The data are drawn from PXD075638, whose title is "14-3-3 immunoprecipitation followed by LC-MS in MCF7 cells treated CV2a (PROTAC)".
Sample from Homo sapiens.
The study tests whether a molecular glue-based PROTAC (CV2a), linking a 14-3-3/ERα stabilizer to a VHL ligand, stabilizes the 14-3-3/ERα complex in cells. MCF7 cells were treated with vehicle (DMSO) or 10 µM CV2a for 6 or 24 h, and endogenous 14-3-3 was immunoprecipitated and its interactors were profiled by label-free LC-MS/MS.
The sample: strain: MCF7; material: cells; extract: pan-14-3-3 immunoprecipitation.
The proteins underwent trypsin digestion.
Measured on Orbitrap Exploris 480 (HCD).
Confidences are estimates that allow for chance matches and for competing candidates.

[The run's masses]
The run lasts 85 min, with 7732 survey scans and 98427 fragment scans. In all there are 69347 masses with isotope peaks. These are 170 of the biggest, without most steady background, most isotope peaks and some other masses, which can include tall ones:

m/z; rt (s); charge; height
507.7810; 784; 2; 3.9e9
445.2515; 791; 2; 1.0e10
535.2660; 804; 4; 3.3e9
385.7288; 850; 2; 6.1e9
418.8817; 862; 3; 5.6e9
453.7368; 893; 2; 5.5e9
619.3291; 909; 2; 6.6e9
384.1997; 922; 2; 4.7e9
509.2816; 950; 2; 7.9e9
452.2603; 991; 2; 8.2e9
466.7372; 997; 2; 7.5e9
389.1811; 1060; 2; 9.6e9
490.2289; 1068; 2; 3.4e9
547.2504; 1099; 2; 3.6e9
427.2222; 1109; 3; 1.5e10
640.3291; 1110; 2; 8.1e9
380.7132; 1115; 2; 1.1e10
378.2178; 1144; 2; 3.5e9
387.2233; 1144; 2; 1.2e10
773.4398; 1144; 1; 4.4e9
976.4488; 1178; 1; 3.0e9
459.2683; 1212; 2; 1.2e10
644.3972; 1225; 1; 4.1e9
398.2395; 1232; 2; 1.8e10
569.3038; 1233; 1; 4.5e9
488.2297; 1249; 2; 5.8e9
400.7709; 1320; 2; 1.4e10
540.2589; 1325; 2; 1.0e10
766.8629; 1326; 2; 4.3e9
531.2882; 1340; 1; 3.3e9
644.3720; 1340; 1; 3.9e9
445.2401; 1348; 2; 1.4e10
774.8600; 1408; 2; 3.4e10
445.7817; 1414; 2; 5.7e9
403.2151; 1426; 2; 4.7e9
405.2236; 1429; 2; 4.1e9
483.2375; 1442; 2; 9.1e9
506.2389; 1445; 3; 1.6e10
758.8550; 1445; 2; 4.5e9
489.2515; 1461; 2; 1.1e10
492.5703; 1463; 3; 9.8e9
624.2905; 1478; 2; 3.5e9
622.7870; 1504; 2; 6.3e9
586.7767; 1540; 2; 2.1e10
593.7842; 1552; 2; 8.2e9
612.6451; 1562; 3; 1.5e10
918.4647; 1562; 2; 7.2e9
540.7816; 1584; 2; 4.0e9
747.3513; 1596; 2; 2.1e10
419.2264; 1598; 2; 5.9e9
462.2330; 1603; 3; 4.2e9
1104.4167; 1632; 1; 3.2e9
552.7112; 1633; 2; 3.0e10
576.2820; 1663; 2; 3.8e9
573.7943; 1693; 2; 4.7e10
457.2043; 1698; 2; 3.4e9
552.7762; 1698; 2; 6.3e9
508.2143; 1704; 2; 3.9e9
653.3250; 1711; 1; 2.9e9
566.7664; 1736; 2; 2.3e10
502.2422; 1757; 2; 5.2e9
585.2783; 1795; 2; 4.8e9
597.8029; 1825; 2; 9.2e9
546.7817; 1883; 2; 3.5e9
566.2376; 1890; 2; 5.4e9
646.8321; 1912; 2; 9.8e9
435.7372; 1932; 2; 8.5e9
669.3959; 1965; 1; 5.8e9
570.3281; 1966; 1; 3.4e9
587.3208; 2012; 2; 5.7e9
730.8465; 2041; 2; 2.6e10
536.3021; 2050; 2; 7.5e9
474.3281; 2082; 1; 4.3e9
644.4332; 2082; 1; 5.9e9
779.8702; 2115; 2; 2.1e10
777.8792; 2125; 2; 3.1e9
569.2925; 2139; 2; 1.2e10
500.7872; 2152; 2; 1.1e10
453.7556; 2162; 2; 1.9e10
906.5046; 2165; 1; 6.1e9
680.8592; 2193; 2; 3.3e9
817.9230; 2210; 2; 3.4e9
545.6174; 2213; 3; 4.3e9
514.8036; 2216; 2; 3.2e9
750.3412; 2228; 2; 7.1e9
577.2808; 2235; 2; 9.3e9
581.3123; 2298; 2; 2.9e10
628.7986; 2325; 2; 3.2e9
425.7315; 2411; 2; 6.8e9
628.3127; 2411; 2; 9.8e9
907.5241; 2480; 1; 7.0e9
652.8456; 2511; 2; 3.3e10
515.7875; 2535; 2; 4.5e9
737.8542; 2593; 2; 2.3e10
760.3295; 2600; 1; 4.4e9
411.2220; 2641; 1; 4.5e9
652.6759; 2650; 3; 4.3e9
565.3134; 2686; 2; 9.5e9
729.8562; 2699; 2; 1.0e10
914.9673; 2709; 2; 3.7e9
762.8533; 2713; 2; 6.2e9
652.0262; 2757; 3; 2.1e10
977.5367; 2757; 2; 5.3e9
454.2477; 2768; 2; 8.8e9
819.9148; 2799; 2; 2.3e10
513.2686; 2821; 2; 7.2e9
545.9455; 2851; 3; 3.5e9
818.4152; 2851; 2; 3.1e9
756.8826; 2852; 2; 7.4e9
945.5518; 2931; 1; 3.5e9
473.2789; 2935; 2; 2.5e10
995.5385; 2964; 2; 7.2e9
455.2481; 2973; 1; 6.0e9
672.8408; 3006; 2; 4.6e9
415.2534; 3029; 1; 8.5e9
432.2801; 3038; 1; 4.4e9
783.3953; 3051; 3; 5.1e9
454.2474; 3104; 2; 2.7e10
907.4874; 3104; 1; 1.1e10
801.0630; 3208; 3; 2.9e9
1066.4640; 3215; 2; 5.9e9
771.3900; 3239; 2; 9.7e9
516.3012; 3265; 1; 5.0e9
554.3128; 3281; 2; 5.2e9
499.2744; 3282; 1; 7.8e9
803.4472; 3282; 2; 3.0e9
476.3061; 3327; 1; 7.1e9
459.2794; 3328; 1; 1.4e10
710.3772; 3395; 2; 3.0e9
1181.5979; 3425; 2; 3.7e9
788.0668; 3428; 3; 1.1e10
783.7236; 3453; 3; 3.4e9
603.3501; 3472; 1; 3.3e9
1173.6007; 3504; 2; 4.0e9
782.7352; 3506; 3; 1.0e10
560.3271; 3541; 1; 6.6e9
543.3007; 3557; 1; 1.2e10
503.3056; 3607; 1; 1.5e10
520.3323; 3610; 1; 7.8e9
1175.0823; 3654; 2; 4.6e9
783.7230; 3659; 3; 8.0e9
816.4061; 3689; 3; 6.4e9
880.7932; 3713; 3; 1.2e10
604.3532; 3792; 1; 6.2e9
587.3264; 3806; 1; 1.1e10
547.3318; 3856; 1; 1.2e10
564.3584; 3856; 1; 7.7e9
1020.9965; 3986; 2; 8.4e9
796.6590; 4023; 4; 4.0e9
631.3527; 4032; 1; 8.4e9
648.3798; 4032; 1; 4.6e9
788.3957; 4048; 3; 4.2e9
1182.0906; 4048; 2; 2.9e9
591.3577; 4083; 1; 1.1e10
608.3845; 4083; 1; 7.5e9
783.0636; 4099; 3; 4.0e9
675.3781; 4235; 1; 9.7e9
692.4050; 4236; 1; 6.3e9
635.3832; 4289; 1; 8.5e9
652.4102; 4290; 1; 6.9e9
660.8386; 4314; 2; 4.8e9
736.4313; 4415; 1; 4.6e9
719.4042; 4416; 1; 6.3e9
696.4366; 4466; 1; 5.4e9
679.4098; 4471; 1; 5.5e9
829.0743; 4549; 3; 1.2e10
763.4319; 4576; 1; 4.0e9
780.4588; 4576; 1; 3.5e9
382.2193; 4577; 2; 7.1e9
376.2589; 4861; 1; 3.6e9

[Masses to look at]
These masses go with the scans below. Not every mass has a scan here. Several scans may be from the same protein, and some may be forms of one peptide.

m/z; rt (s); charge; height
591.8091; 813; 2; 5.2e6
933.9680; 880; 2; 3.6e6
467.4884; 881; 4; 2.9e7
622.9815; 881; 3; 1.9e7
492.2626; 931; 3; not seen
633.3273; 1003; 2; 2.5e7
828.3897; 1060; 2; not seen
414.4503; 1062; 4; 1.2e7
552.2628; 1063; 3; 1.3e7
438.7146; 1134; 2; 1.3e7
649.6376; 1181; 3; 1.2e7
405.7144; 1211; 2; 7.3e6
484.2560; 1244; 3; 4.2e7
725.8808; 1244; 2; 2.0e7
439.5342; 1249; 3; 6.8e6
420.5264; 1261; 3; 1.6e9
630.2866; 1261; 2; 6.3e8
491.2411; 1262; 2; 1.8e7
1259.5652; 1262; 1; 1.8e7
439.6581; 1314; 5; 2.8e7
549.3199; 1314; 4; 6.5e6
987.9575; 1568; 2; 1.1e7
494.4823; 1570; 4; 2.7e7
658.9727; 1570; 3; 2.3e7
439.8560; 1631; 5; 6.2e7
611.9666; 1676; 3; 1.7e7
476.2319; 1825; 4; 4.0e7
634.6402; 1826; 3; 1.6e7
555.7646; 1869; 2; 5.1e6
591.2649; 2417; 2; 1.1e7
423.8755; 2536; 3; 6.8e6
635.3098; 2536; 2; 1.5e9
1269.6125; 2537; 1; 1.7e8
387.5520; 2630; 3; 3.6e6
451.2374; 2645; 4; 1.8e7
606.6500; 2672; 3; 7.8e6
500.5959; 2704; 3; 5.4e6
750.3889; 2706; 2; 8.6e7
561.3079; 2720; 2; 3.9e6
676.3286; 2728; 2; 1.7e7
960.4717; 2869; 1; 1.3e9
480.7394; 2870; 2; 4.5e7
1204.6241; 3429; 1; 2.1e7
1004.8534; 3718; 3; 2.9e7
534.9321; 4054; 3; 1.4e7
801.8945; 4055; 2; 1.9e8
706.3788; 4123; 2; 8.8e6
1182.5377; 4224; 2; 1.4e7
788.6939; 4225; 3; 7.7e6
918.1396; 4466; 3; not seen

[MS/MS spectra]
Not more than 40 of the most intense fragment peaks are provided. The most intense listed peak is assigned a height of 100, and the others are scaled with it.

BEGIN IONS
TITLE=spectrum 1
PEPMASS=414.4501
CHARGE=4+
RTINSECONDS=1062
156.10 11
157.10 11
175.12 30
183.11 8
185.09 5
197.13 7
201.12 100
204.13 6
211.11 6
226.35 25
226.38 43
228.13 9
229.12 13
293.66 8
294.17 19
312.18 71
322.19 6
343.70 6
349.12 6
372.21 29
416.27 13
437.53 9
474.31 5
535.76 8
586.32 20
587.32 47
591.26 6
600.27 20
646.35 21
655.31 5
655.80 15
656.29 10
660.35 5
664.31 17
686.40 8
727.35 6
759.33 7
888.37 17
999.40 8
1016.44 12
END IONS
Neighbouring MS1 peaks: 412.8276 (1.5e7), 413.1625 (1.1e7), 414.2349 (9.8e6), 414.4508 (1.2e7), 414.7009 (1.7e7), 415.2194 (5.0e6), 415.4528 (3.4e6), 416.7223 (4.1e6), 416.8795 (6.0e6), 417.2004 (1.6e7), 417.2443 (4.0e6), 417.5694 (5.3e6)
Assignment: DIVQETQREEDHR 0.99
Labelled peaks: 175.12: y1; 201.12: a2; 211.11: b2-H2O; 228.13: int(VQ); 229.12: b2; 294.17: y2-H2O; 312.18: y2; 535.76: y8++; 591.26: y9-H2O++; 600.27: y9++; 655.80: y10-NH3++; 664.31: y10++

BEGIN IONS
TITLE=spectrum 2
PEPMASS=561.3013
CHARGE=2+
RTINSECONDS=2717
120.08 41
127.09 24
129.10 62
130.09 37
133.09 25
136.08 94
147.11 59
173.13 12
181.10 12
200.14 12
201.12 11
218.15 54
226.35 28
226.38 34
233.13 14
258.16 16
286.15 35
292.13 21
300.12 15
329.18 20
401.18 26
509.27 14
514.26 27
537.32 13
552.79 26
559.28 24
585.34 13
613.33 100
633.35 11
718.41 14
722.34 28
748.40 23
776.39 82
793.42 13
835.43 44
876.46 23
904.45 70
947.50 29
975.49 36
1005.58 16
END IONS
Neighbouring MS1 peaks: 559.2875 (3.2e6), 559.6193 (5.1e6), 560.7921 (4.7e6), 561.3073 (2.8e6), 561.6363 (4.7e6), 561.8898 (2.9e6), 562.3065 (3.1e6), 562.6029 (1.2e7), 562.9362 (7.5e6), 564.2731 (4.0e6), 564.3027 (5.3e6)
Assignment: REDLVYQAK 0.99
Labelled peaks: 129.10: y1-H2O; 130.09: y1-NH3; 136.08: immonium Y; 147.11: y1; 200.14: y2-H2O; 201.12: y2-NH3; 218.15: y2; 286.15: b2; 292.13: int(YQ); 329.18: y3-NH3; 401.18: b3; 509.27: y4; 514.26: b4; 552.79: p-NH3++; 585.34: a5; 613.33: b5; 748.40: a6; 776.39: b6; 876.46: a7; 904.45: b7; 947.50: a8; 975.49: b8

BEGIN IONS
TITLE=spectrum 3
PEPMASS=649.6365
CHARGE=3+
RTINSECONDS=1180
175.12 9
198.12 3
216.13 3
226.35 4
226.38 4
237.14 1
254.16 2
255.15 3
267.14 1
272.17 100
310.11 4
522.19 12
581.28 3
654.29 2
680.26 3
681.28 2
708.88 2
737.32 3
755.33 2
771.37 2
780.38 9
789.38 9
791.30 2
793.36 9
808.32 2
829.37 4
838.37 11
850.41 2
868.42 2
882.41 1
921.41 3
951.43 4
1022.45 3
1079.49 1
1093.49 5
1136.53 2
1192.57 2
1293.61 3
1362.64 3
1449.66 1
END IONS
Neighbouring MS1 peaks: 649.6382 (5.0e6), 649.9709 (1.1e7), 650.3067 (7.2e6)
Assignment: KSS[+79.9663]TVATLQGTPDHGDPR 0.55; KSST[+79.9663]VATLQGTPDHGDPR 0.30; KS[+79.9663]STVATLQGTPDHGDPR 0.10
Labelled peaks, assuming the first: 175.12: y1; 198.12: b2-H2O; 216.13: b2; 254.16: y2-H2O; 255.15: y2-NH3; 272.17: y2; 310.11: int(DHG); 522.19: int(PDHGD); 581.28: y5; 654.29: b6; 737.32: b7-H2O; 755.33: b7; 789.38: b16-H3PO4++; 793.36: y7; 829.37: b16-H2O++; 838.37: b16++; 850.41: b8-H2O; 868.42: b8; 951.43: y9; 1079.49: y10; 1136.53: b11-H2O; 1192.57: y11; 1293.61: y12

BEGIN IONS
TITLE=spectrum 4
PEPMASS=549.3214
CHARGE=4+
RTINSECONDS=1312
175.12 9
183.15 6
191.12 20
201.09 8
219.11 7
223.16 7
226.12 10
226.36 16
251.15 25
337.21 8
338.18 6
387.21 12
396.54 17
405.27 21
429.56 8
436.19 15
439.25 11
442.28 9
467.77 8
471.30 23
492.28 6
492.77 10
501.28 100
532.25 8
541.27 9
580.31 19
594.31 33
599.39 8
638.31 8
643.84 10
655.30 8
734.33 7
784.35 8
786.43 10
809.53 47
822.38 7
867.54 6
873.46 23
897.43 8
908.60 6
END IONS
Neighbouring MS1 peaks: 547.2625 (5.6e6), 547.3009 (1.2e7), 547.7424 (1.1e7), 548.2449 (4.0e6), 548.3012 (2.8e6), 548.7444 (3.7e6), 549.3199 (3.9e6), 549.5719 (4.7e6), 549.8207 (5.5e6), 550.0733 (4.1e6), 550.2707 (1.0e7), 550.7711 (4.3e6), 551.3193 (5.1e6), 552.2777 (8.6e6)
Assignment: AFNKPHLANGHVVPIKPQVK 0.90
Labelled peaks: 191.12: a2; 219.11: b2; 396.54: b11+++; 405.27: y7++; 429.56: b12+++; 471.30: y4; 594.31: b11++; 599.39: y5; 643.84: b12++; 809.53: y7; 908.60: y8

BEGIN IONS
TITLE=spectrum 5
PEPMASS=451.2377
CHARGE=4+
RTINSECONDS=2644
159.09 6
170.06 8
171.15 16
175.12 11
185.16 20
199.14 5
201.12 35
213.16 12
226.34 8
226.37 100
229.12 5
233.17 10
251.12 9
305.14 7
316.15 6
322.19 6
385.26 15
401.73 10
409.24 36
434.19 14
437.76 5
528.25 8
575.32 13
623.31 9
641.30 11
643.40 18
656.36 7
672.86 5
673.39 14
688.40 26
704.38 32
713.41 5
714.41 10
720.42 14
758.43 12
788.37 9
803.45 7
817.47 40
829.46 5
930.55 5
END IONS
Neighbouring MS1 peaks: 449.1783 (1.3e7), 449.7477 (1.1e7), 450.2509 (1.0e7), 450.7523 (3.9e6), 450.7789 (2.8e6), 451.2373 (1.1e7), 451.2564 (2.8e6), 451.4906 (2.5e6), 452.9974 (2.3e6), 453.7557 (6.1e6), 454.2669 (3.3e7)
Assignment: AASDIAMT[-18.0106]ELPPTHPIR 0.25; AASDIAMTE[-18.0106]LPPTHPIR 0.10
Labelled peaks, assuming the first: 175.12: y1; 316.15: int(SDI); 385.26: y3; 409.24: y7++; 672.86: y12++; 720.42: y6; 817.47: y7; 930.55: y8

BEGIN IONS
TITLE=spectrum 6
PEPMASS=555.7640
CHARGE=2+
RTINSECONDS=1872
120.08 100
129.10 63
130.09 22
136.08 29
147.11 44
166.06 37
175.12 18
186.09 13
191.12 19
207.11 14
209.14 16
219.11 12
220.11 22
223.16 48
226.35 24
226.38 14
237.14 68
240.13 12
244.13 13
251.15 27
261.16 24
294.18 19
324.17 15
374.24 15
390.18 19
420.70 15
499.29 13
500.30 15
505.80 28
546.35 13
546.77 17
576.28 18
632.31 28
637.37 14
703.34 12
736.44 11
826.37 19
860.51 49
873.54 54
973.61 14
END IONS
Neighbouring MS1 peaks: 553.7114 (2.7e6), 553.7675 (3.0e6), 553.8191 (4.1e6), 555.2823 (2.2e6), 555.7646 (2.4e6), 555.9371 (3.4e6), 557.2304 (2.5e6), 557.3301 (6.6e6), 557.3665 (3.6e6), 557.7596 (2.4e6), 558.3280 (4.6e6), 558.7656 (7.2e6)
Assignment: QGVSYSVHAY 0.70
Labelled peaks: 136.08: immonium Y; 186.09: b2; 390.18: y3; 420.70: b8-H2O++; 576.28: y5; 703.34: b7-H2O; 826.37: y7

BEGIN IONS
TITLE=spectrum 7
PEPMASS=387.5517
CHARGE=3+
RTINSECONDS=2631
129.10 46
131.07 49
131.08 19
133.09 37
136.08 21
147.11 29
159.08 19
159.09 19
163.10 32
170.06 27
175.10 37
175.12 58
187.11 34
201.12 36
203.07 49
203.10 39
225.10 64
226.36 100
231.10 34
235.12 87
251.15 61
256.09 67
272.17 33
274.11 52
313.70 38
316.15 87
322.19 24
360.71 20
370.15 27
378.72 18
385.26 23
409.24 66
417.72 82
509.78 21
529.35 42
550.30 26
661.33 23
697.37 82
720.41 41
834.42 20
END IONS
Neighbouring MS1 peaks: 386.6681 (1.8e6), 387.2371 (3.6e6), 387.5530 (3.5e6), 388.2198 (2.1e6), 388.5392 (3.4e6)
Assignment: TELPPTHPIR 0.99
Labelled peaks: 175.12: y1; 203.10: a2; 231.10: b2; 360.71: y6++; 385.26: y3; 409.24: y7++; 720.41: y6

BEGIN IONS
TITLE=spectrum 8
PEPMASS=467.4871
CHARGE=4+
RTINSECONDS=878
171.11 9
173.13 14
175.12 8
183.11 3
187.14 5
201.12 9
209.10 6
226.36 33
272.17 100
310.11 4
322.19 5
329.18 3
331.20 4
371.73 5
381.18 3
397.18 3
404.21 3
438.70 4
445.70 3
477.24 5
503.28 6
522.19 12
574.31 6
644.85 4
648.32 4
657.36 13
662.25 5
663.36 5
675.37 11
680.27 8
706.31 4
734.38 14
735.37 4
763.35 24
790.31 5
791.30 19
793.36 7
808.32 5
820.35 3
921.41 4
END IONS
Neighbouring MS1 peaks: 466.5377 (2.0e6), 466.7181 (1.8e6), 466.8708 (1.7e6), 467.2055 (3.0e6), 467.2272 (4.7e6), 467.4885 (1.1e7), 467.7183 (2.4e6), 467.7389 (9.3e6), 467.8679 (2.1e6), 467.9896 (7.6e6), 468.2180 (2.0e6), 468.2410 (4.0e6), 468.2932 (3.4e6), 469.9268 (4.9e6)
Assignment: KSSTVATLQGTPDHGDPR 0.90
Labelled peaks: 171.11: int(VA); 173.13: int(TV-CO); 175.12: y1; 183.11: int(TV-H2O); 201.12: int(TV); 272.17: y2; 310.11: int(DHG); 329.18: b7-H2O++; 397.18: y7++; 404.21: b4; 503.28: b5; 522.19: int(PDHGD); 574.31: b6; 657.36: b7-H2O; 675.37: b7; 793.36: y7

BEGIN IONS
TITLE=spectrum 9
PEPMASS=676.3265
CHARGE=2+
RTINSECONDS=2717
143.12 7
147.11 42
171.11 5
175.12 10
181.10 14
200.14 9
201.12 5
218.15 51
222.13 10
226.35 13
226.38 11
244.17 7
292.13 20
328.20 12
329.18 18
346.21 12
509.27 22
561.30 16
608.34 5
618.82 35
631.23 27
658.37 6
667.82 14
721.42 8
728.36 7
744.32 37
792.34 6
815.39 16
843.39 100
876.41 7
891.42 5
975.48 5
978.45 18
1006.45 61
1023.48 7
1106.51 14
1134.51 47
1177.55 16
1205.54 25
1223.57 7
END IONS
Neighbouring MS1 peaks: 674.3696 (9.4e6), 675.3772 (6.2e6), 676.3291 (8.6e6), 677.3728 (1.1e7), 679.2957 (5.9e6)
Relative to scan 2, the neutral mass is about 230.05 Da heavier. The peaks in common include scan 2's y1, y2 and y4. Shifted by that mass: scan 2's b3 to 631.23 (b5 here), b4 to 744.32 (b6 here), b5 to 843.39 (b7 here), b6 to 1006.45 (b8 here), b7 to 1134.51 (b9 here).
Assignment: DDREDLVYQAK 0.99
Labelled peaks: 147.11: y1; 200.14: y2-H2O; 201.12: y2-NH3; 218.15: y2; 292.13: int(YQ); 328.20: y3-H2O; 329.18: y3-NH3; 346.21: y3; 509.27: y4; 561.30: y9++; 608.34: y5; 618.82: y10++; 631.23: b5; 667.82: p-NH3++; 721.42: y6; 744.32: b6; 815.39: a7; 843.39: b7; 978.45: a8; 1006.45: b8; 1106.51: a9; 1134.51: b9; 1177.55: a10; 1205.54: b10

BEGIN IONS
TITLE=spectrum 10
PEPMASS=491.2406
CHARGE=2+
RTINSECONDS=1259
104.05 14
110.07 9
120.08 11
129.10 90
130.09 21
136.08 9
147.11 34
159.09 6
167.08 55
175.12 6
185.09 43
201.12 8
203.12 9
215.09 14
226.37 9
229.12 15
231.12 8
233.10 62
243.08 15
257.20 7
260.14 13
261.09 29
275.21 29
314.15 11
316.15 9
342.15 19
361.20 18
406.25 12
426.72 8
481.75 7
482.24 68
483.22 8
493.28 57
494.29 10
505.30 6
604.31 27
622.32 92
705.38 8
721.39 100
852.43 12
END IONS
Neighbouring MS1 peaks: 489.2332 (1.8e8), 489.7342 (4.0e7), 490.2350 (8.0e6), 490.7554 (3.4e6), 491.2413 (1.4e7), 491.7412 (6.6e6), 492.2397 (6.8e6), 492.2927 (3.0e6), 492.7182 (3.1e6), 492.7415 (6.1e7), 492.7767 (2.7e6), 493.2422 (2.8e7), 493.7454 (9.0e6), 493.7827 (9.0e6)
Assignment: EMVESMKK 0.99
Labelled peaks: 104.05: immonium M; 129.10: y1-H2O; 130.09: y1-NH3; 147.11: y1; 201.12: int(VE-CO); 203.12: int(MV-CO); 229.12: int(VE); 231.12: int(MV); 233.10: a2; 243.08: b2-H2O; 257.20: y2-H2O; 260.14: int(MK); 261.09: b2; 275.21: y2; 316.15: int(VES); 342.15: b3-H2O; 361.20: y6++; 406.25: y3; 426.72: y7++; 482.24: p-H2O++; 493.28: y4; 604.31: y5-H2O; 622.32: y5; 721.39: y6; 852.43: y7

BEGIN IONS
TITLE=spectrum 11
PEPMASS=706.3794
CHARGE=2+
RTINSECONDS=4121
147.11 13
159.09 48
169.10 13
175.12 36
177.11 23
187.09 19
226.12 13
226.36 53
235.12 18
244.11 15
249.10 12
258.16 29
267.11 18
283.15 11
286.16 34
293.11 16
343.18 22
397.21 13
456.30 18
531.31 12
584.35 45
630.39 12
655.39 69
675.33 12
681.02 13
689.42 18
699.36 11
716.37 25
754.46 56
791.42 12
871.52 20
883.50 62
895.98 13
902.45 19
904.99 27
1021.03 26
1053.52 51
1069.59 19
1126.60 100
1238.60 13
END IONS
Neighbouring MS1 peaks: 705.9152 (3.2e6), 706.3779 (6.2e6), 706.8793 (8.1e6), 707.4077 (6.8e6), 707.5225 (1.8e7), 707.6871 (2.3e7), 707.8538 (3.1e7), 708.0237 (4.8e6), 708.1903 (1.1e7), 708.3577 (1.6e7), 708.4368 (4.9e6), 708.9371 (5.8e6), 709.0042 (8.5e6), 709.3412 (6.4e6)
Assignment: VWGWEVAGAPALR 0.99
Labelled peaks: 159.09: immonium W; 169.10: int(AP); 175.12: y1; 226.12: int(GAP); 244.11: int(WG); 258.16: a2; 286.16: b2; 343.18: b3; 456.30: y4; 584.35: y6; 655.39: y7; 754.46: y8; 883.50: y9; 1053.52: b10; 1069.59: y10; 1126.60: y11

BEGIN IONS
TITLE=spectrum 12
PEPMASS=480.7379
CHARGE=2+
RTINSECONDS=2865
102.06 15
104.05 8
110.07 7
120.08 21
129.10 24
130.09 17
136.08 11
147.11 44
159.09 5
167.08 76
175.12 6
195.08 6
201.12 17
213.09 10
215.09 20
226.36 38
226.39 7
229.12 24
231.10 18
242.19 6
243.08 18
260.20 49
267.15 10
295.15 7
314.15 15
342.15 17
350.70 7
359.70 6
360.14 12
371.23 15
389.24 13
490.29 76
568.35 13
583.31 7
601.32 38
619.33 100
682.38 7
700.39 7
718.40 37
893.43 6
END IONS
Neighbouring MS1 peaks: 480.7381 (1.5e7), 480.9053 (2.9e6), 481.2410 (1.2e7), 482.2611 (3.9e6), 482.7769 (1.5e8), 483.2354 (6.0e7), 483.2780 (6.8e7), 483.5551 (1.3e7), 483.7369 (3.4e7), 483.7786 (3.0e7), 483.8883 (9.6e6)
Assignment: [-17.0265]-QMVETELK 0.99
Labelled peaks: 102.06: immonium E; 104.05: immonium M; 129.10: y1-H2O; 130.09: y1-NH3; 147.11: y1; 201.12: int(VE-CO); 213.09: int(ET-H2O); 215.09: a2; 229.12: int(VE); 231.10: int(ET); 242.19: y2-H2O; 243.08: b2; 260.20: y2; 314.15: a3; 342.15: b3; 350.70: y6-H2O++; 359.70: y6++; 360.14: int(ETE); 371.23: y3-H2O; 389.24: y3; 490.29: y4; 601.32: y5-H2O; 619.33: y5; 700.39: y6-H2O; 718.40: y6

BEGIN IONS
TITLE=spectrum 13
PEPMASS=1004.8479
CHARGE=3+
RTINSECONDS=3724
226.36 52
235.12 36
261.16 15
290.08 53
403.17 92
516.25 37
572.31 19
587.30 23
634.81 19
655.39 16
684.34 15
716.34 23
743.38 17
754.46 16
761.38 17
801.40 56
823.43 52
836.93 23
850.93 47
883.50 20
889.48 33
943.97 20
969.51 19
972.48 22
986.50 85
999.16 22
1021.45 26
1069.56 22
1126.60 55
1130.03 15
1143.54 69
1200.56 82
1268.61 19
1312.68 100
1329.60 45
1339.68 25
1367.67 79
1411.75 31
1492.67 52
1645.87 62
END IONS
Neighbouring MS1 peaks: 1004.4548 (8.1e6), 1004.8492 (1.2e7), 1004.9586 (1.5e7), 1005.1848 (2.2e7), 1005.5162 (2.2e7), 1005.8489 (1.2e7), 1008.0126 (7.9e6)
Relative to scan 11, the neutral mass is about 1600.78 Da heavier. Shared peaks include scan 11's y7, y8, y9 and y11.
Assignment: FRAPDEPQQAQVPHVWGWEVAGAPALR 0.90
Labelled peaks: 235.12: int(PH); 587.30: b5; 634.81: b11++; 655.39: y7; 684.34: b12++; 716.34: b6; 754.46: y8; 801.40: b14++; 823.43: y15++; 850.93: b15++; 883.50: y9; 943.97: b16++; 972.48: b17++; 1126.60: y11; 1130.03: b19++; 1268.61: b11; 1312.68: y12; 1339.68: a12; 1367.67: b12; 1411.75: y13; 1645.87: y15

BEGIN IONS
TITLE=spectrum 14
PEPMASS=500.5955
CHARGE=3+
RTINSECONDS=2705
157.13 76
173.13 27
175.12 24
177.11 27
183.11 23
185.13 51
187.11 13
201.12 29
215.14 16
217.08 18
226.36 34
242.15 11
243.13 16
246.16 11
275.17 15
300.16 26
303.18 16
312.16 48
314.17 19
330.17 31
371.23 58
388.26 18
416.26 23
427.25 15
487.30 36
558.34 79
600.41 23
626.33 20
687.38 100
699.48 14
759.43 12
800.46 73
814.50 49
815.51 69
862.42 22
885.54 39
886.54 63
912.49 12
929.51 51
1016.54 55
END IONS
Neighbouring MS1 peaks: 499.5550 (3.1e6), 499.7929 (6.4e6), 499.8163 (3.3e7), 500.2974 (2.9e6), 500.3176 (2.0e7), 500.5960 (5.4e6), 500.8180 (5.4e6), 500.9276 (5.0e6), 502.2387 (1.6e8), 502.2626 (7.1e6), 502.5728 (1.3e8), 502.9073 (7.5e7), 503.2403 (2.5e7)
Assignment: ALSSDSILSPAPDAR 0.90
Labelled peaks: 157.13: a2; 175.12: y1; 185.13: b2; 246.16: y2; 626.33: y6
Probably co-isolated: IADVVLLQK, charge 2, m/z 499.82; its peaks: 275.17: y2; 300.16: b3; 388.26: y3; 600.41: y5; 699.48: y6; 814.50: y7; 885.54: y8

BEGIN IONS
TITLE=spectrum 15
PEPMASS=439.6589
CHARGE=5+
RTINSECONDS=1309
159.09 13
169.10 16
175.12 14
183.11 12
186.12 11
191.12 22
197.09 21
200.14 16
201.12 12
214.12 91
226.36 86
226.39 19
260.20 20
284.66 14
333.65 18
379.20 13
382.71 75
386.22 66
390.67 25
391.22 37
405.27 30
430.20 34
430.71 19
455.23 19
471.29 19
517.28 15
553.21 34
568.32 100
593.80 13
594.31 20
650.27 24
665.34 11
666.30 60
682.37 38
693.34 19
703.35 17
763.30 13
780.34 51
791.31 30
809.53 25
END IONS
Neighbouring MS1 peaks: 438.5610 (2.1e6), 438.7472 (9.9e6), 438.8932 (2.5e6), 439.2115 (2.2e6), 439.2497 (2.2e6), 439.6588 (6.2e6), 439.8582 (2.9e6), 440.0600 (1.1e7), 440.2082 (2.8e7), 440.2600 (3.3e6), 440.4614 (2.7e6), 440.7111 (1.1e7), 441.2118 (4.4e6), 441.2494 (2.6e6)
Same neutral mass as scan 4, in a different charge state and at about the same time. Shared peaks include that scan's b11++, y4, y7 and y7++.
Assignment: AFNKPHLANGHVVPIKPQVK 0.60
Labelled peaks: 191.12: a2; 405.27: y7++; 471.29: y4; 594.31: b11++; 809.53: y7

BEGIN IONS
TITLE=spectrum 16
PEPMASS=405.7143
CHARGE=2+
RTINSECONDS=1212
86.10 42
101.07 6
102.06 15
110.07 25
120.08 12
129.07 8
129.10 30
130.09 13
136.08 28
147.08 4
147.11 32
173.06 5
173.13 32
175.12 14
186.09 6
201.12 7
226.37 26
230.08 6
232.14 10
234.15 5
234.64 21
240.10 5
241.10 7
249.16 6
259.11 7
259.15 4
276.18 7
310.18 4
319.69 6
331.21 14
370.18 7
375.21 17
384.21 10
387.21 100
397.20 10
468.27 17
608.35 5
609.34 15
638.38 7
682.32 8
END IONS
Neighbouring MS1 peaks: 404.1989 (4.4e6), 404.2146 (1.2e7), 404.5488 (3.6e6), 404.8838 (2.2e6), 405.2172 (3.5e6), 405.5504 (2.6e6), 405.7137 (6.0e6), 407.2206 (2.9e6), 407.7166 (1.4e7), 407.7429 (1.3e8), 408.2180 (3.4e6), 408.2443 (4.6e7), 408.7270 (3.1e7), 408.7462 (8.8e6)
Assignment: [+43.0058]-EGLHVGR 0.90
Labelled peaks: 86.10: immonium L/I; 102.06: immonium E; 110.07: immonium H; 173.06: b1; 175.12: y1; 230.08: b2; 232.14: y2; 234.64: y4++; 319.69: y6++; 331.21: y3; 397.20: p-NH3++; 468.27: y4; 638.38: y6

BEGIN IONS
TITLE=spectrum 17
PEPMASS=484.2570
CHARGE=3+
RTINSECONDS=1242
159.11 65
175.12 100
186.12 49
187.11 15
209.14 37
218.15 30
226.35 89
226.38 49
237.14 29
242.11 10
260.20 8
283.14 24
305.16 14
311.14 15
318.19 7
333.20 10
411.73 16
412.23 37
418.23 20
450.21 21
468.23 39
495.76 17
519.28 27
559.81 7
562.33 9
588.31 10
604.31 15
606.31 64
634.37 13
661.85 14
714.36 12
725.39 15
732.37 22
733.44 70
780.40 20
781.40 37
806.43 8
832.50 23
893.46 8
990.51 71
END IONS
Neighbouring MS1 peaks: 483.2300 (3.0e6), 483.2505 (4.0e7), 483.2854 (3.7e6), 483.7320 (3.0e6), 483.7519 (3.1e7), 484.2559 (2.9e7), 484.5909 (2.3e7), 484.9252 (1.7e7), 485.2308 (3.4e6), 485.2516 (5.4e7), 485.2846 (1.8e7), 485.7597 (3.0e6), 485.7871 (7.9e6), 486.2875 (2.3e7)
Assignment: GAFGKPSSLSTAEAK 0.99
Labelled peaks: 218.15: y2; 333.20: int(FGK); 418.23: y4; 495.76: y10++; 519.28: y5; 559.81: y11++; 588.31: y12++; 606.31: y6; 661.85: y13++; 714.36: b8-H2O; 732.37: b8; 806.43: y8; 893.46: y9; 990.51: y10

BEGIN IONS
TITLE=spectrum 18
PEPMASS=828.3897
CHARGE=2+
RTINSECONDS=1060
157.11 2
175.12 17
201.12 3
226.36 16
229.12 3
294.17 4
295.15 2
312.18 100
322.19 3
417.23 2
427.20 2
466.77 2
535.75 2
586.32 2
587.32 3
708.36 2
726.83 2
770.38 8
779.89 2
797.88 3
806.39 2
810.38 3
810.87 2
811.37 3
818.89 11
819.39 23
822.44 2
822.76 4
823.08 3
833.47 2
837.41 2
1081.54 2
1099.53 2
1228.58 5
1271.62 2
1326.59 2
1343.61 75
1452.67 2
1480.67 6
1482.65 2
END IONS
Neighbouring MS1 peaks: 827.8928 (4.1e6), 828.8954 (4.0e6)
Assignment: DIVQETQREEDHR at M+1 0.99
Labelled peaks: 157.11: y1-H2O; 175.12: y1; 201.12: a2; 229.12: b2; 294.17: y2-H2O; 295.15: y2-NH3; 312.18: y2; 427.20: y3; 535.75: y8++; 770.38: y12++; 818.89: p-H2O++; 819.39: p-NH3++; 1228.58: b10; 1326.59: b11-NH3; 1343.61: b11; 1452.67: a12; 1480.67: b12

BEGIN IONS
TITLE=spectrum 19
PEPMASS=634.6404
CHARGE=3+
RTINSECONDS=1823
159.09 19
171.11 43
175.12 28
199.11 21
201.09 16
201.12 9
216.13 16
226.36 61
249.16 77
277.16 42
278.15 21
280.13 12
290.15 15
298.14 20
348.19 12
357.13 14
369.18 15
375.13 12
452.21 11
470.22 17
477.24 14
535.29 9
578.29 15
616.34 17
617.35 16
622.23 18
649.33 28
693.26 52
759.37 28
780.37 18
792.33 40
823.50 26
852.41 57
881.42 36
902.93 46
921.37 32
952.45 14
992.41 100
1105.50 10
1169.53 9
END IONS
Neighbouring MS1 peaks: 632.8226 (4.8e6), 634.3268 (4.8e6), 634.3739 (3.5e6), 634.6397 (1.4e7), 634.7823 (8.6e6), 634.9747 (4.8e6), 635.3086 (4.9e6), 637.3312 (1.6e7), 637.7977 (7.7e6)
Assignment: PTWALRPEDGEDKEMK 0.85
Labelled peaks: 159.09: immonium W; 171.11: a2; 199.11: b2; 278.15: y2; 535.29: y4; 759.37: y13++; 852.41: y14++; 902.93: y15++

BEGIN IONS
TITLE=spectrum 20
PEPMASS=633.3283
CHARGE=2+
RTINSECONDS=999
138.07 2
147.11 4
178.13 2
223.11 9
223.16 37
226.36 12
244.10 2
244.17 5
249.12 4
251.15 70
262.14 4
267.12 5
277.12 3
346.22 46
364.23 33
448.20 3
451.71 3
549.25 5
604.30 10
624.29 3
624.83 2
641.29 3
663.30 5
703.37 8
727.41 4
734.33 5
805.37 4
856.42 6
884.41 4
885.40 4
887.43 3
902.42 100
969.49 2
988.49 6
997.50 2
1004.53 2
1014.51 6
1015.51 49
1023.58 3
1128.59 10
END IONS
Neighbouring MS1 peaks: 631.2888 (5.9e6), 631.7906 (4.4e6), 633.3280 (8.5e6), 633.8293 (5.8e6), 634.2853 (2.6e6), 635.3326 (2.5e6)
Assignment: HLIPAANTGES[+27.9949]K 0.90
Labelled peaks: 147.11: y1; 223.16: a2; 251.15: b2; 262.14: y2; 346.22: b3-H2O; 364.23: b3; 448.20: y4; 451.71: y9++; 549.25: y5; 663.30: y6; 734.33: y7; 805.37: y8; 884.41: y9-H2O; 885.40: y9-NH3; 902.42: y9; 997.50: y10-H2O; 1015.51: y10; 1128.59: y11

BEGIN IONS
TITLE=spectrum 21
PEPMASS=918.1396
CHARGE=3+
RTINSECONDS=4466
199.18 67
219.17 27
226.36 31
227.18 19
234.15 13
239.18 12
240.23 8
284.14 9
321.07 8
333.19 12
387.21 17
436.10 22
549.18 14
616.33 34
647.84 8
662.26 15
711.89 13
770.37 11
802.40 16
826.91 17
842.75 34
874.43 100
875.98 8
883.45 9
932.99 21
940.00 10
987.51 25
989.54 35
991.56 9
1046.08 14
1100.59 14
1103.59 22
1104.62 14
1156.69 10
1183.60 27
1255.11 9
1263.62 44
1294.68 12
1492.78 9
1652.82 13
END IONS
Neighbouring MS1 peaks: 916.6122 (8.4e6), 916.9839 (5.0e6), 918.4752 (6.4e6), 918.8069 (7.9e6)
Assignment: LIC[+57.0215]C[+57.0215]DILDVLDKH[+57.0215]LIPAANTGESK 0.90
Labelled peaks: 199.18: a2; 227.18: b2; 234.15: y2; 321.07: int(C[+57.0215]C[+57.0215]); 387.21: b3; 436.10: int(C[+57.0215]C[+57.0215]D); 549.18: int(IC[+57.0215]C[+57.0215]D); 647.84: y12++; 662.26: b5; 711.89: y13++; 826.91: b13++; 842.75: y22+++; 874.43: y9; 883.45: b14++; 932.99: y17++; 940.00: b15++; 987.51: y10; 989.54: y18++; 1046.08: y19++; 1100.59: y11; 1103.59: y20++; 1183.60: y21++; 1255.11: y22-NH3++; 1263.62: y22++; 1294.68: y12; 1652.82: b13

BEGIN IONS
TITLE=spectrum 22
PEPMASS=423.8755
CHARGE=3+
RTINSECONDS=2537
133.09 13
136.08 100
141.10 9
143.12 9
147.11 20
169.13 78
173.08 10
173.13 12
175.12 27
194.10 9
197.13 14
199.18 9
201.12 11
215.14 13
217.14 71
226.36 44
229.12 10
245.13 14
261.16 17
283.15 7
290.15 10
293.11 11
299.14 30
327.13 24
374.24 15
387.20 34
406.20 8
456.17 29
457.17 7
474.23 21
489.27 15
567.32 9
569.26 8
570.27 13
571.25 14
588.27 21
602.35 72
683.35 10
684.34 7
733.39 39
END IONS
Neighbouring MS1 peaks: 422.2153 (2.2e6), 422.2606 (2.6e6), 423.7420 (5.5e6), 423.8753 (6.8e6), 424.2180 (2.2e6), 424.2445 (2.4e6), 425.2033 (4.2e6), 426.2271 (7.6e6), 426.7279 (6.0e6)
Assignment: YYEILNSPDR 0.99
Labelled peaks: 136.08: immonium Y; 175.12: y1; 194.10: y3++; 290.15: y2; 299.14: a2; 327.13: b2; 387.20: y3; 456.17: b3; 474.23: y4; 569.26: b4; 570.27: y5-H2O; 571.25: y5-NH3; 588.27: y5; 683.35: y6-H2O; 684.34: y6-NH3

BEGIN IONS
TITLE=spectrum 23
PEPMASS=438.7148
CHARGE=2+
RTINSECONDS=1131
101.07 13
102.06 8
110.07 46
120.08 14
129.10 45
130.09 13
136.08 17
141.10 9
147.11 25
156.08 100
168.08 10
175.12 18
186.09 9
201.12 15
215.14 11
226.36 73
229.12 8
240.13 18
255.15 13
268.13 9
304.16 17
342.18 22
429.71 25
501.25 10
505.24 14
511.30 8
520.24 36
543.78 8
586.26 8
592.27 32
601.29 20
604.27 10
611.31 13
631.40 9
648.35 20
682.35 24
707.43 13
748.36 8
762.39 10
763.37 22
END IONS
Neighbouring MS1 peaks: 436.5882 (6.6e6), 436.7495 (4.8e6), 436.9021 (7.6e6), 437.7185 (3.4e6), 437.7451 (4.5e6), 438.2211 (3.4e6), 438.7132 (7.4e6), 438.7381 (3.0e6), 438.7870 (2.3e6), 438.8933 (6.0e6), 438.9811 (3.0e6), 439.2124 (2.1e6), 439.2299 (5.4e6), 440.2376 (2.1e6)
Assignment: QGVSYSVH 0.99
Labelled peaks: 101.07: a1; 110.07: immonium H; 136.08: immonium Y; 156.08: y1; 168.08: b2-H2O; 186.09: b2; 255.15: y2; 268.13: b3-NH3; 342.18: y3; 429.71: p-H2O++; 505.24: y4; 592.27: y5; 604.27: b6-H2O; 748.36: y7

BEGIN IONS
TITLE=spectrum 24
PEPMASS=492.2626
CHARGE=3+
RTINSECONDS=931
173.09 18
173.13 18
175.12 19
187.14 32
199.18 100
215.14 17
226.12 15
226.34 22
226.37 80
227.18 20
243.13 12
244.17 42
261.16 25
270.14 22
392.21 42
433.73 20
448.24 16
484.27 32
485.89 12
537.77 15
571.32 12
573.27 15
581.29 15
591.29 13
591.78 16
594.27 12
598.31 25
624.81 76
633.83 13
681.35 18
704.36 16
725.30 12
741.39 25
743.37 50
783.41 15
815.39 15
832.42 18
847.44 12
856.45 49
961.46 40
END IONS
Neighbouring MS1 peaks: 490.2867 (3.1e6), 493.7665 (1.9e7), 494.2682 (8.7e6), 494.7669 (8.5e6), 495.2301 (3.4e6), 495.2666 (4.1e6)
Assignment: IISSIEQK[+57.0215]EENK 0.50; IISSIEQKE[+57.0215]ENK 0.15; IISSIEQKEE[+57.0215]NK 0.10
Labelled peaks, assuming the first: 199.18: a2; 227.18: b2; 261.16: y2; 537.77: y8++; 581.29: y9++; 624.81: y10++; 681.35: y11++; 704.36: y5; 815.39: y6-NH3; 832.42: y6; 961.46: y7

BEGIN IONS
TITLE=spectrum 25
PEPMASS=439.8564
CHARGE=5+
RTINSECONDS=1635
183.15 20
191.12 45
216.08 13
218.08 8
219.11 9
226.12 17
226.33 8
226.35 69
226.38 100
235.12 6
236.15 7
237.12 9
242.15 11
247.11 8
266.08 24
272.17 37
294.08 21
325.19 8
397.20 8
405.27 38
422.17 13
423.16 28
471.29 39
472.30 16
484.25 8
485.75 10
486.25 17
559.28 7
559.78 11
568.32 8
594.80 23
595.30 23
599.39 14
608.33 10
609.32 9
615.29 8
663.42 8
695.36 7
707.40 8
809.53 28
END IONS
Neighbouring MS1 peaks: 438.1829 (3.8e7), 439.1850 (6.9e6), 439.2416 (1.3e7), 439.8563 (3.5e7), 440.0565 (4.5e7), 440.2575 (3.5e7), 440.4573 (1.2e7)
Relative to scan 4, the neutral mass is about 0.99 Da heavier. Shared peaks include scan 4's b2, y4, y5, y7 and y7++. Shifted by that mass, divided by the ion's charge: that scan's b11++ to 594.80.
Assignment: AFNKPHLAN[+0.9840]GHVVPIKPQVK 0.80
Labelled peaks: 191.12: a2; 219.11: b2; 236.15: y4++; 325.19: int(PQV); 405.27: y7++; 471.29: y4; 594.80: b11++; 595.30: b11++ 13C; 599.39: y5; 663.42: int(PIKPQV); 695.36: b6; 809.53: y7

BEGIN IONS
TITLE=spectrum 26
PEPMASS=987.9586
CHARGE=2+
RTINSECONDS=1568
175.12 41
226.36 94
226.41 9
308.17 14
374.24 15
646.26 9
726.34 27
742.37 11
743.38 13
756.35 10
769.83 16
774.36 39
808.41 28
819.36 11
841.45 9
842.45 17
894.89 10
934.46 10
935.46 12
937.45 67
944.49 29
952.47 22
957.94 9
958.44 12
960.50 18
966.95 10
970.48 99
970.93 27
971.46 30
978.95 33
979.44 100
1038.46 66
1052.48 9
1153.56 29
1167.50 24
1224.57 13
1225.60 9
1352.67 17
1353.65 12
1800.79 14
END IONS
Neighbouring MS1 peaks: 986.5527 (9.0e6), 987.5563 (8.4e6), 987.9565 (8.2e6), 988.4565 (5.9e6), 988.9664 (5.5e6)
Assignment: GLHSENREDEGWQVYR 0.99
Labelled peaks: 175.12: y1; 308.17: b3; 726.34: y11++; 769.83: b13++; 808.41: y6; 819.36: b14++; 937.45: y7; 978.95: p-H2O++; 979.44: p-NH3++; 1038.46: b9; 1052.48: y8; 1167.50: b10; 1800.79: b15

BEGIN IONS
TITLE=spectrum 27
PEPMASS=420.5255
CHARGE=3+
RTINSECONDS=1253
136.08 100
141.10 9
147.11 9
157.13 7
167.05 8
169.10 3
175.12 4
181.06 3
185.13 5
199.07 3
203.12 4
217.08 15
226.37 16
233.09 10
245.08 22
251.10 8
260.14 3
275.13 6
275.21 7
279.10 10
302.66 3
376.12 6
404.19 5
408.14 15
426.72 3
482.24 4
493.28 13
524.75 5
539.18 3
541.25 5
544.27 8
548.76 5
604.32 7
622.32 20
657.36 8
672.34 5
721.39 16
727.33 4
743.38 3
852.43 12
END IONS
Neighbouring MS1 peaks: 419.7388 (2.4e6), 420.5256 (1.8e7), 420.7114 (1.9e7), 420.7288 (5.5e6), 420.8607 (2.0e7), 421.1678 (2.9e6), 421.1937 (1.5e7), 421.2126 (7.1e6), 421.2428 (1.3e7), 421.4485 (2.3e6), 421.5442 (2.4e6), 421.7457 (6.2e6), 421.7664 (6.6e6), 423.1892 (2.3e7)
Compared with scan 10, the neutral mass is about 278.09 Da heavier. The two peak together, so the shorter may have broken off the longer in the ion source. The peaks in common include that scan's y1, y2, y4, y5, y6, y7 and y7++. Shifted by that mass: scan 10's b2 to 539.18 (b4 here).
Assignment: YDEMVESMKK 0.99
Labelled peaks: 136.08: immonium Y; 147.11: y1; 199.07: int(ES-H2O); 217.08: int(ES); 245.08: int(DE); 251.10: a2; 260.14: int(MK); 275.21: y2; 279.10: b2; 302.66: y5-H2O++; 376.12: int(DEM); 408.14: b3; 426.72: y7++; 482.24: y8-H2O++; 493.28: y4; 539.18: b4; 548.76: y9++; 604.32: y5-H2O; 622.32: y5; 721.39: y6; 852.43: y7

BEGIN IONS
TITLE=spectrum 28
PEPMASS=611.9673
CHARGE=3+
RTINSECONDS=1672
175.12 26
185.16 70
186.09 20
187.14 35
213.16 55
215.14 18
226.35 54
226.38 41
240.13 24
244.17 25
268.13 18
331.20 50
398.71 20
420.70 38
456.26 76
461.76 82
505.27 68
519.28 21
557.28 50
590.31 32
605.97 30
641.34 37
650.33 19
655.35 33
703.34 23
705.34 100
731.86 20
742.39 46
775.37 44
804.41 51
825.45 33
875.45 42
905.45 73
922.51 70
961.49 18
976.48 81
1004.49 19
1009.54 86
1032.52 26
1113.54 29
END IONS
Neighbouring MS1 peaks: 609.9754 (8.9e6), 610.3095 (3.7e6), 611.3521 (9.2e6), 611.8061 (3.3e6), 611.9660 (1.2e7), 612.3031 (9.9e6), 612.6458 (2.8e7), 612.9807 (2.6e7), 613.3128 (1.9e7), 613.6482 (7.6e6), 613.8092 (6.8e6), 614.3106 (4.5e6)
Assignment: QGVSYSVHAYTGQPSPR 0.99
Labelled peaks: 175.12: y1; 186.09: b2; 268.13: b3-NH3; 420.70: b8-H2O++; 456.26: y4; 557.28: y10++; 605.97: p-H2O+++; 641.34: y6; 650.33: y12++; 703.34: b7-H2O; 731.86: y13++; 742.39: y7; 775.37: y14++; 905.45: y8; 976.48: y9; 1113.54: y10
Probably co-isolated: TLKGETTTEAVDAATAEK, charge 3, m/z 612.65; its peaks: 215.14: b2; 519.28: y5; 590.31: y6; 705.34: y7; 804.41: y8; 875.45: y9; 961.49: b9; 1004.49: y10; 1032.52: b10

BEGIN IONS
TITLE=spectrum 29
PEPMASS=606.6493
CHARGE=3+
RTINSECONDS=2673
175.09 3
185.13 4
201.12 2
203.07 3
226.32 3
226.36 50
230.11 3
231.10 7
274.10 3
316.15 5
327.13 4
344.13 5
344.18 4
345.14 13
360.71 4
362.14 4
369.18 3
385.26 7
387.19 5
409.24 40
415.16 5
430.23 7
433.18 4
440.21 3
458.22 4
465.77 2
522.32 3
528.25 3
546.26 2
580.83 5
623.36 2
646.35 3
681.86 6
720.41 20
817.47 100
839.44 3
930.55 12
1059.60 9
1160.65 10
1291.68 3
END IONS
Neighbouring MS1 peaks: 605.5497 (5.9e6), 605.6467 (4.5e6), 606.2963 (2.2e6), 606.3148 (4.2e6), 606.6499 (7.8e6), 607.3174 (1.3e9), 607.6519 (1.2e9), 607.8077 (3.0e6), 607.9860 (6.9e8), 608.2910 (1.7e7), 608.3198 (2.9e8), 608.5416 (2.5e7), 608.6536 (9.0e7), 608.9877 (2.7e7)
Assignment: unknown

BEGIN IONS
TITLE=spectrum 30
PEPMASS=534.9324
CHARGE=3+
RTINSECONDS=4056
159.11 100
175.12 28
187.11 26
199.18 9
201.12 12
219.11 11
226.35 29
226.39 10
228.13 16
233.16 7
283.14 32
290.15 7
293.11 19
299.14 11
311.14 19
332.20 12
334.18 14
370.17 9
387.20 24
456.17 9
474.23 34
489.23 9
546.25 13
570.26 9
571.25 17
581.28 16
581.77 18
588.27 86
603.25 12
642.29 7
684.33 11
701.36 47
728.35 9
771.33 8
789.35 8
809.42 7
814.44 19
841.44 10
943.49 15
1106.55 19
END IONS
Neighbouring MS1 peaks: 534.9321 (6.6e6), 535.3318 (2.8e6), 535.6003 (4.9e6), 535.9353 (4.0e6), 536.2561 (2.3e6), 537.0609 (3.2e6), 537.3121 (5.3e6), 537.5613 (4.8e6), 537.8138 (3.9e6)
Compared with scan 22, this peptide measures about 333.17 Da heavier. Shared peaks include scan 22's y1, y2, y3, y4 and y5. Moved by the same mass: that scan's b3 to 789.35 (b6 here).
Assignment: SVFYYEILNSPDR 0.99
Labelled peaks: 159.11: a2; 175.12: y1; 187.11: b2; 228.13: int(LN); 283.14: int(FY-CO); 290.15: y2; 293.11: int(YE); 311.14: int(FY); 334.18: b3; 370.17: y3-NH3; 387.20: y3; 474.23: y4; 570.26: y5-H2O; 571.25: y5-NH3; 588.27: y5; 603.25: int(FYYE); 642.29: b5-H2O; 684.33: y6-NH3; 701.36: y6; 771.33: b6-H2O; 789.35: b6; 814.44: y7; 943.49: y8; 1106.55: y9

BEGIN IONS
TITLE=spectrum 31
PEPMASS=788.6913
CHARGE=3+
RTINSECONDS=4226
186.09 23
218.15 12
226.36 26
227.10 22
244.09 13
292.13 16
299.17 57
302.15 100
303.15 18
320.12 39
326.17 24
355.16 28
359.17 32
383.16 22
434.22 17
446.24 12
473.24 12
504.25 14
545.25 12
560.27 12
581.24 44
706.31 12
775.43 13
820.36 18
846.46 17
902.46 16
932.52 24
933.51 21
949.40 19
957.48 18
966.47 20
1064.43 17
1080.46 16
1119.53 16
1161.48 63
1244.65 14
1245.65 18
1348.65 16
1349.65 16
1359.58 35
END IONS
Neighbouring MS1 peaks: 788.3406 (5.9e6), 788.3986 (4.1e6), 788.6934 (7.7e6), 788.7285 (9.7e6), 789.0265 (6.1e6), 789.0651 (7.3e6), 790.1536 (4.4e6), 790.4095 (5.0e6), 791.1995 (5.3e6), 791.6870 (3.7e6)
Assignment: NALFPEVFSPTPDENSDQNSR 0.90
Labelled peaks: 186.09: b2; 299.17: b3; 326.17: int(PEV); 359.17: y3-NH3; 446.24: b4; 473.24: int(FPEV); 504.25: y4; 560.27: int(PEVFS); 581.24: y10++; 706.31: y6; 820.36: y7; 949.40: y8; 1064.43: y9; 1161.48: y10; 1359.58: y12

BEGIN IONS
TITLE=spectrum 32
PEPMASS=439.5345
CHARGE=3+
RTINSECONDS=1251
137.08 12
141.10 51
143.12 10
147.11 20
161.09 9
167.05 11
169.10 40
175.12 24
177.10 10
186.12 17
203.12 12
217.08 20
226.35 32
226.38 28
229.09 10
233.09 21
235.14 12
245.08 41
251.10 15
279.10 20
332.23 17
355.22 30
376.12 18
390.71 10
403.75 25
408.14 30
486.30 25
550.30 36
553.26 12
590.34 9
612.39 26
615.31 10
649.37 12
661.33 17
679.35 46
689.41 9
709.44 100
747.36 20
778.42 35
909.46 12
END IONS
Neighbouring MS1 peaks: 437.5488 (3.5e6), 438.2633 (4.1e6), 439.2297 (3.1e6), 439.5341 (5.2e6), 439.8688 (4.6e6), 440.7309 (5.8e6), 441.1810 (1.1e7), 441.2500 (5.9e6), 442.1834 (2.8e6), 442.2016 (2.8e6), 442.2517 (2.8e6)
Compared with scan 27, this peptide measures about 57.03 Da heavier. Shared peaks include that scan's b2, b3 and y1. Moved by the same mass: scan 27's y2 to 332.23, y4 to 550.30, y5 to 679.35, y6 to 778.42, y7 to 909.46.
Assignment: YDEMVESMK[+57.0215]K 0.70
Labelled peaks: 147.11: y1; 251.10: a2; 279.10: b2; 332.23: y2; 376.12: int(DEM); 408.14: b3; 550.30: y4; 661.33: y5-H2O; 679.35: y5; 778.42: y6; 909.46: y7

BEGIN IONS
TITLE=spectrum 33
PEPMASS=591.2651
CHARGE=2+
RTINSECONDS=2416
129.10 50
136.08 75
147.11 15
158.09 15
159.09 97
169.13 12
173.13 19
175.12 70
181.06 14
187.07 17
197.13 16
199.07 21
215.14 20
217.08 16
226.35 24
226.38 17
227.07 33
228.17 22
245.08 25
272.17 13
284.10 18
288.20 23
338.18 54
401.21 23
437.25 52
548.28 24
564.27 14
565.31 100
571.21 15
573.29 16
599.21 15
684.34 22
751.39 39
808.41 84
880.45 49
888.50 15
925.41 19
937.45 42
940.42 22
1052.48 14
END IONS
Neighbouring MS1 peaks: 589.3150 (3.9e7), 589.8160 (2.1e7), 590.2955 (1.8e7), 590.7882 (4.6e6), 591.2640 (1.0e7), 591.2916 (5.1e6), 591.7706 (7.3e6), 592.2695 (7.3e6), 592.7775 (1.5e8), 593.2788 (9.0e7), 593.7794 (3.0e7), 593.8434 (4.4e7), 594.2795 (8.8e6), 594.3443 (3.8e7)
Compared with scan 26, the neutral mass is about 793.39 Da lighter. The peaks in common include that scan's y1, y6, y7 and y8. Moved by the same mass: scan 26's b9 to 245.08 (b2 here).
Assignment: EDEGWQVYR 0.99
Labelled peaks: 136.08: immonium Y; 158.09: y1-NH3; 159.09: immonium W; 175.12: y1; 187.07: int(EG); 217.08: a2; 227.07: b2-H2O; 245.08: b2; 338.18: y2; 437.25: y3; 548.28: y4-NH3; 565.31: y4; 599.21: b5-H2O; 751.39: y5; 808.41: y6; 937.45: y7; 1052.48: y8

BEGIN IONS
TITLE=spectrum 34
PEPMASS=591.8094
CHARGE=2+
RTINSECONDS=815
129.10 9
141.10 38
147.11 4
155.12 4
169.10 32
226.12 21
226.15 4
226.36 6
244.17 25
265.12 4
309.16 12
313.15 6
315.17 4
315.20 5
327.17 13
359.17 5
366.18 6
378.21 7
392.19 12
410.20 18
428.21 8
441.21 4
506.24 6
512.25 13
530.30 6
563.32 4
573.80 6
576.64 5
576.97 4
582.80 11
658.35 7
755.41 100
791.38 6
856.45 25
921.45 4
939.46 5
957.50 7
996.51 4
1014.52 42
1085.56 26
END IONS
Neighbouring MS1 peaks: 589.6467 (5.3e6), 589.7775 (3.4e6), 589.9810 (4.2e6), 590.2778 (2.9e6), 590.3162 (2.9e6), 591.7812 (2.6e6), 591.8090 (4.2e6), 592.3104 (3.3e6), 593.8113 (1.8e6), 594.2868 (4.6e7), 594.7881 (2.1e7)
Assignment: PAGTTPGASQAPK 0.99
Labelled peaks: 129.10: y1-H2O; 141.10: a2; 147.11: y1; 169.10: b2; 226.12: b3; 226.15: y2-H2O; 244.17: y2; 309.16: b4-H2O; 313.15: int(PGAS); 315.20: y3; 327.17: b4; 378.21: y8++; 410.20: b5-H2O; 428.21: b5; 441.21: int(PGASQ); 512.25: int(PGASQA); 530.30: y5; 582.80: p-H2O++; 658.35: y7; 755.41: y8; 856.45: y9; 921.45: b11-H2O; 939.46: b11; 957.50: y10; 996.51: y11-H2O; 1014.52: y11; 1085.56: y12

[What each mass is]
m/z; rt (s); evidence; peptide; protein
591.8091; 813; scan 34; PAGTTPGASQAPK; MISP
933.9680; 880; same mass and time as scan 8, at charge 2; KSSTVATLQGTPDHGDPR; MISP
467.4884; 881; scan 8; KSSTVATLQGTPDHGDPR; MISP
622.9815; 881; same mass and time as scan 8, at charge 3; KSSTVATLQGTPDHGDPR; MISP
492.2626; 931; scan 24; IISSIEQK[+57.0215]EENK (only a guess); YWHAE, if the peptide is right
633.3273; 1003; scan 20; HLIPAANTGES[+27.9949]K; YWHAE
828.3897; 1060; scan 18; DIVQETQREEDHR at M+1; MISP
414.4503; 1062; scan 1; DIVQETQREEDHR; MISP
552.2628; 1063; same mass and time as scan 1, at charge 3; DIVQETQREEDHR; MISP
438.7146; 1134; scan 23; QGVSYSVH; MISP
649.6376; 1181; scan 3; KSS[+79.9663]TVATLQGTPDHGDPR (site uncertain); MISP
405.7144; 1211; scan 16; [+43.0058]-EGLHVGR; MISP
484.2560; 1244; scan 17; GAFGKPSSLSTAEAK; MISP
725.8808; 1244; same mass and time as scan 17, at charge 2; GAFGKPSSLSTAEAK; MISP
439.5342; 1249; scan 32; YDEMVESMK[+57.0215]K (uncertain); YWHAE, if the peptide is right
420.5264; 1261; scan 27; YDEMVESMKK; YWHAE
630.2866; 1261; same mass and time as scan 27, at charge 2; YDEMVESMKK; YWHAE
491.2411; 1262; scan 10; EMVESMKK; YWHAE
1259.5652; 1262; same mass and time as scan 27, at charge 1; YDEMVESMKK; YWHAE
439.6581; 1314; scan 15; AFNKPHLANGHVVPIKPQVK (uncertain); MISP, if the peptide is right
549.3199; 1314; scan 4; AFNKPHLANGHVVPIKPQVK; MISP
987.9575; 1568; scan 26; GLHSENREDEGWQVYR; MISP
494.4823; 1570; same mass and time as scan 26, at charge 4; GLHSENREDEGWQVYR; MISP
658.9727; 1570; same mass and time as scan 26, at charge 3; GLHSENREDEGWQVYR; MISP
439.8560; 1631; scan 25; AFNKPHLAN[+0.9840]GHVVPIKPQVK (uncertain); MISP, if the peptide is right
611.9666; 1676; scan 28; QGVSYSVHAYTGQPSPR; MISP
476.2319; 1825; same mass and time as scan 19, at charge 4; PTWALRPEDGEDKEMK; MISP
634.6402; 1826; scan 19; PTWALRPEDGEDKEMK; MISP
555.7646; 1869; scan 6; QGVSYSVHAY (uncertain); MISP, if the peptide is right
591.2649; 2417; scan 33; EDEGWQVYR; MISP
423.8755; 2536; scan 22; YYEILNSPDR; YWHAE
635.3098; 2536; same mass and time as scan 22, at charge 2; YYEILNSPDR; YWHAE
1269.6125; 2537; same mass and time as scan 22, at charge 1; YYEILNSPDR; YWHAE
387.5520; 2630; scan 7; TELPPTHPIR; YWHAE
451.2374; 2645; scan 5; AASDIAMT[-18.0106]ELPPTHPIR (only a guess); YWHAE, if the peptide is right
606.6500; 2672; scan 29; unlabelled; -
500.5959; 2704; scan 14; ALSSDSILSPAPDAR; MISP
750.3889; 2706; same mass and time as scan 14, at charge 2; ALSSDSILSPAPDAR; MISP
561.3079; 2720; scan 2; REDLVYQAK; YWHAE
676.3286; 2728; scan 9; DDREDLVYQAK; YWHAE
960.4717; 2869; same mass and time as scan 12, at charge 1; [-17.0265]-QMVETELK; YWHAE
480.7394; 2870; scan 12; [-17.0265]-QMVETELK; YWHAE
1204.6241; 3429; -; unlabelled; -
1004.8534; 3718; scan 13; FRAPDEPQQAQVPHVWGWEVAGAPALR; MISP
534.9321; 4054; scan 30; SVFYYEILNSPDR; YWHAE
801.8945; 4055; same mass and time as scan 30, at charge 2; SVFYYEILNSPDR; YWHAE
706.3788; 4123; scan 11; VWGWEVAGAPALR; MISP
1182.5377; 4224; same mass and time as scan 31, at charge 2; NALFPEVFSPTPDENSDQNSR; MISP
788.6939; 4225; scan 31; NALFPEVFSPTPDENSDQNSR; MISP
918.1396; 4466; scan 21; LIC[+57.0215]C[+57.0215]DILDVLDKH[+57.0215]LIPAANTGESK; YWHAE

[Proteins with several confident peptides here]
- Scans 1, 3, 4, 8, 11, 13, 14, 16, 17, 18, 19, 23, 26, 28, 31, 33 and 34: 15 peptides of Mitotic interactor and substrate of PLK1 (MISP, Q8IVT2). These scans cover residues 64-96, 107-122, 154-171, 220-252, 354-366, 368-374, 392-406, 442-456, 511-537 and 567-587 of its 679 residues. Scans 6, 15 and 25 may belong here too.
- Scans 2, 7, 9, 10, 12, 20, 21, 22, 27 and 30: 10 peptides of 14-3-3 protein epsilon (YWHAE, P62258). These scans cover residues 2-12, 20-29, 87-118, 161-170 and 178-190 of its 255 residues. Scans 5, 24 and 32 may belong here too.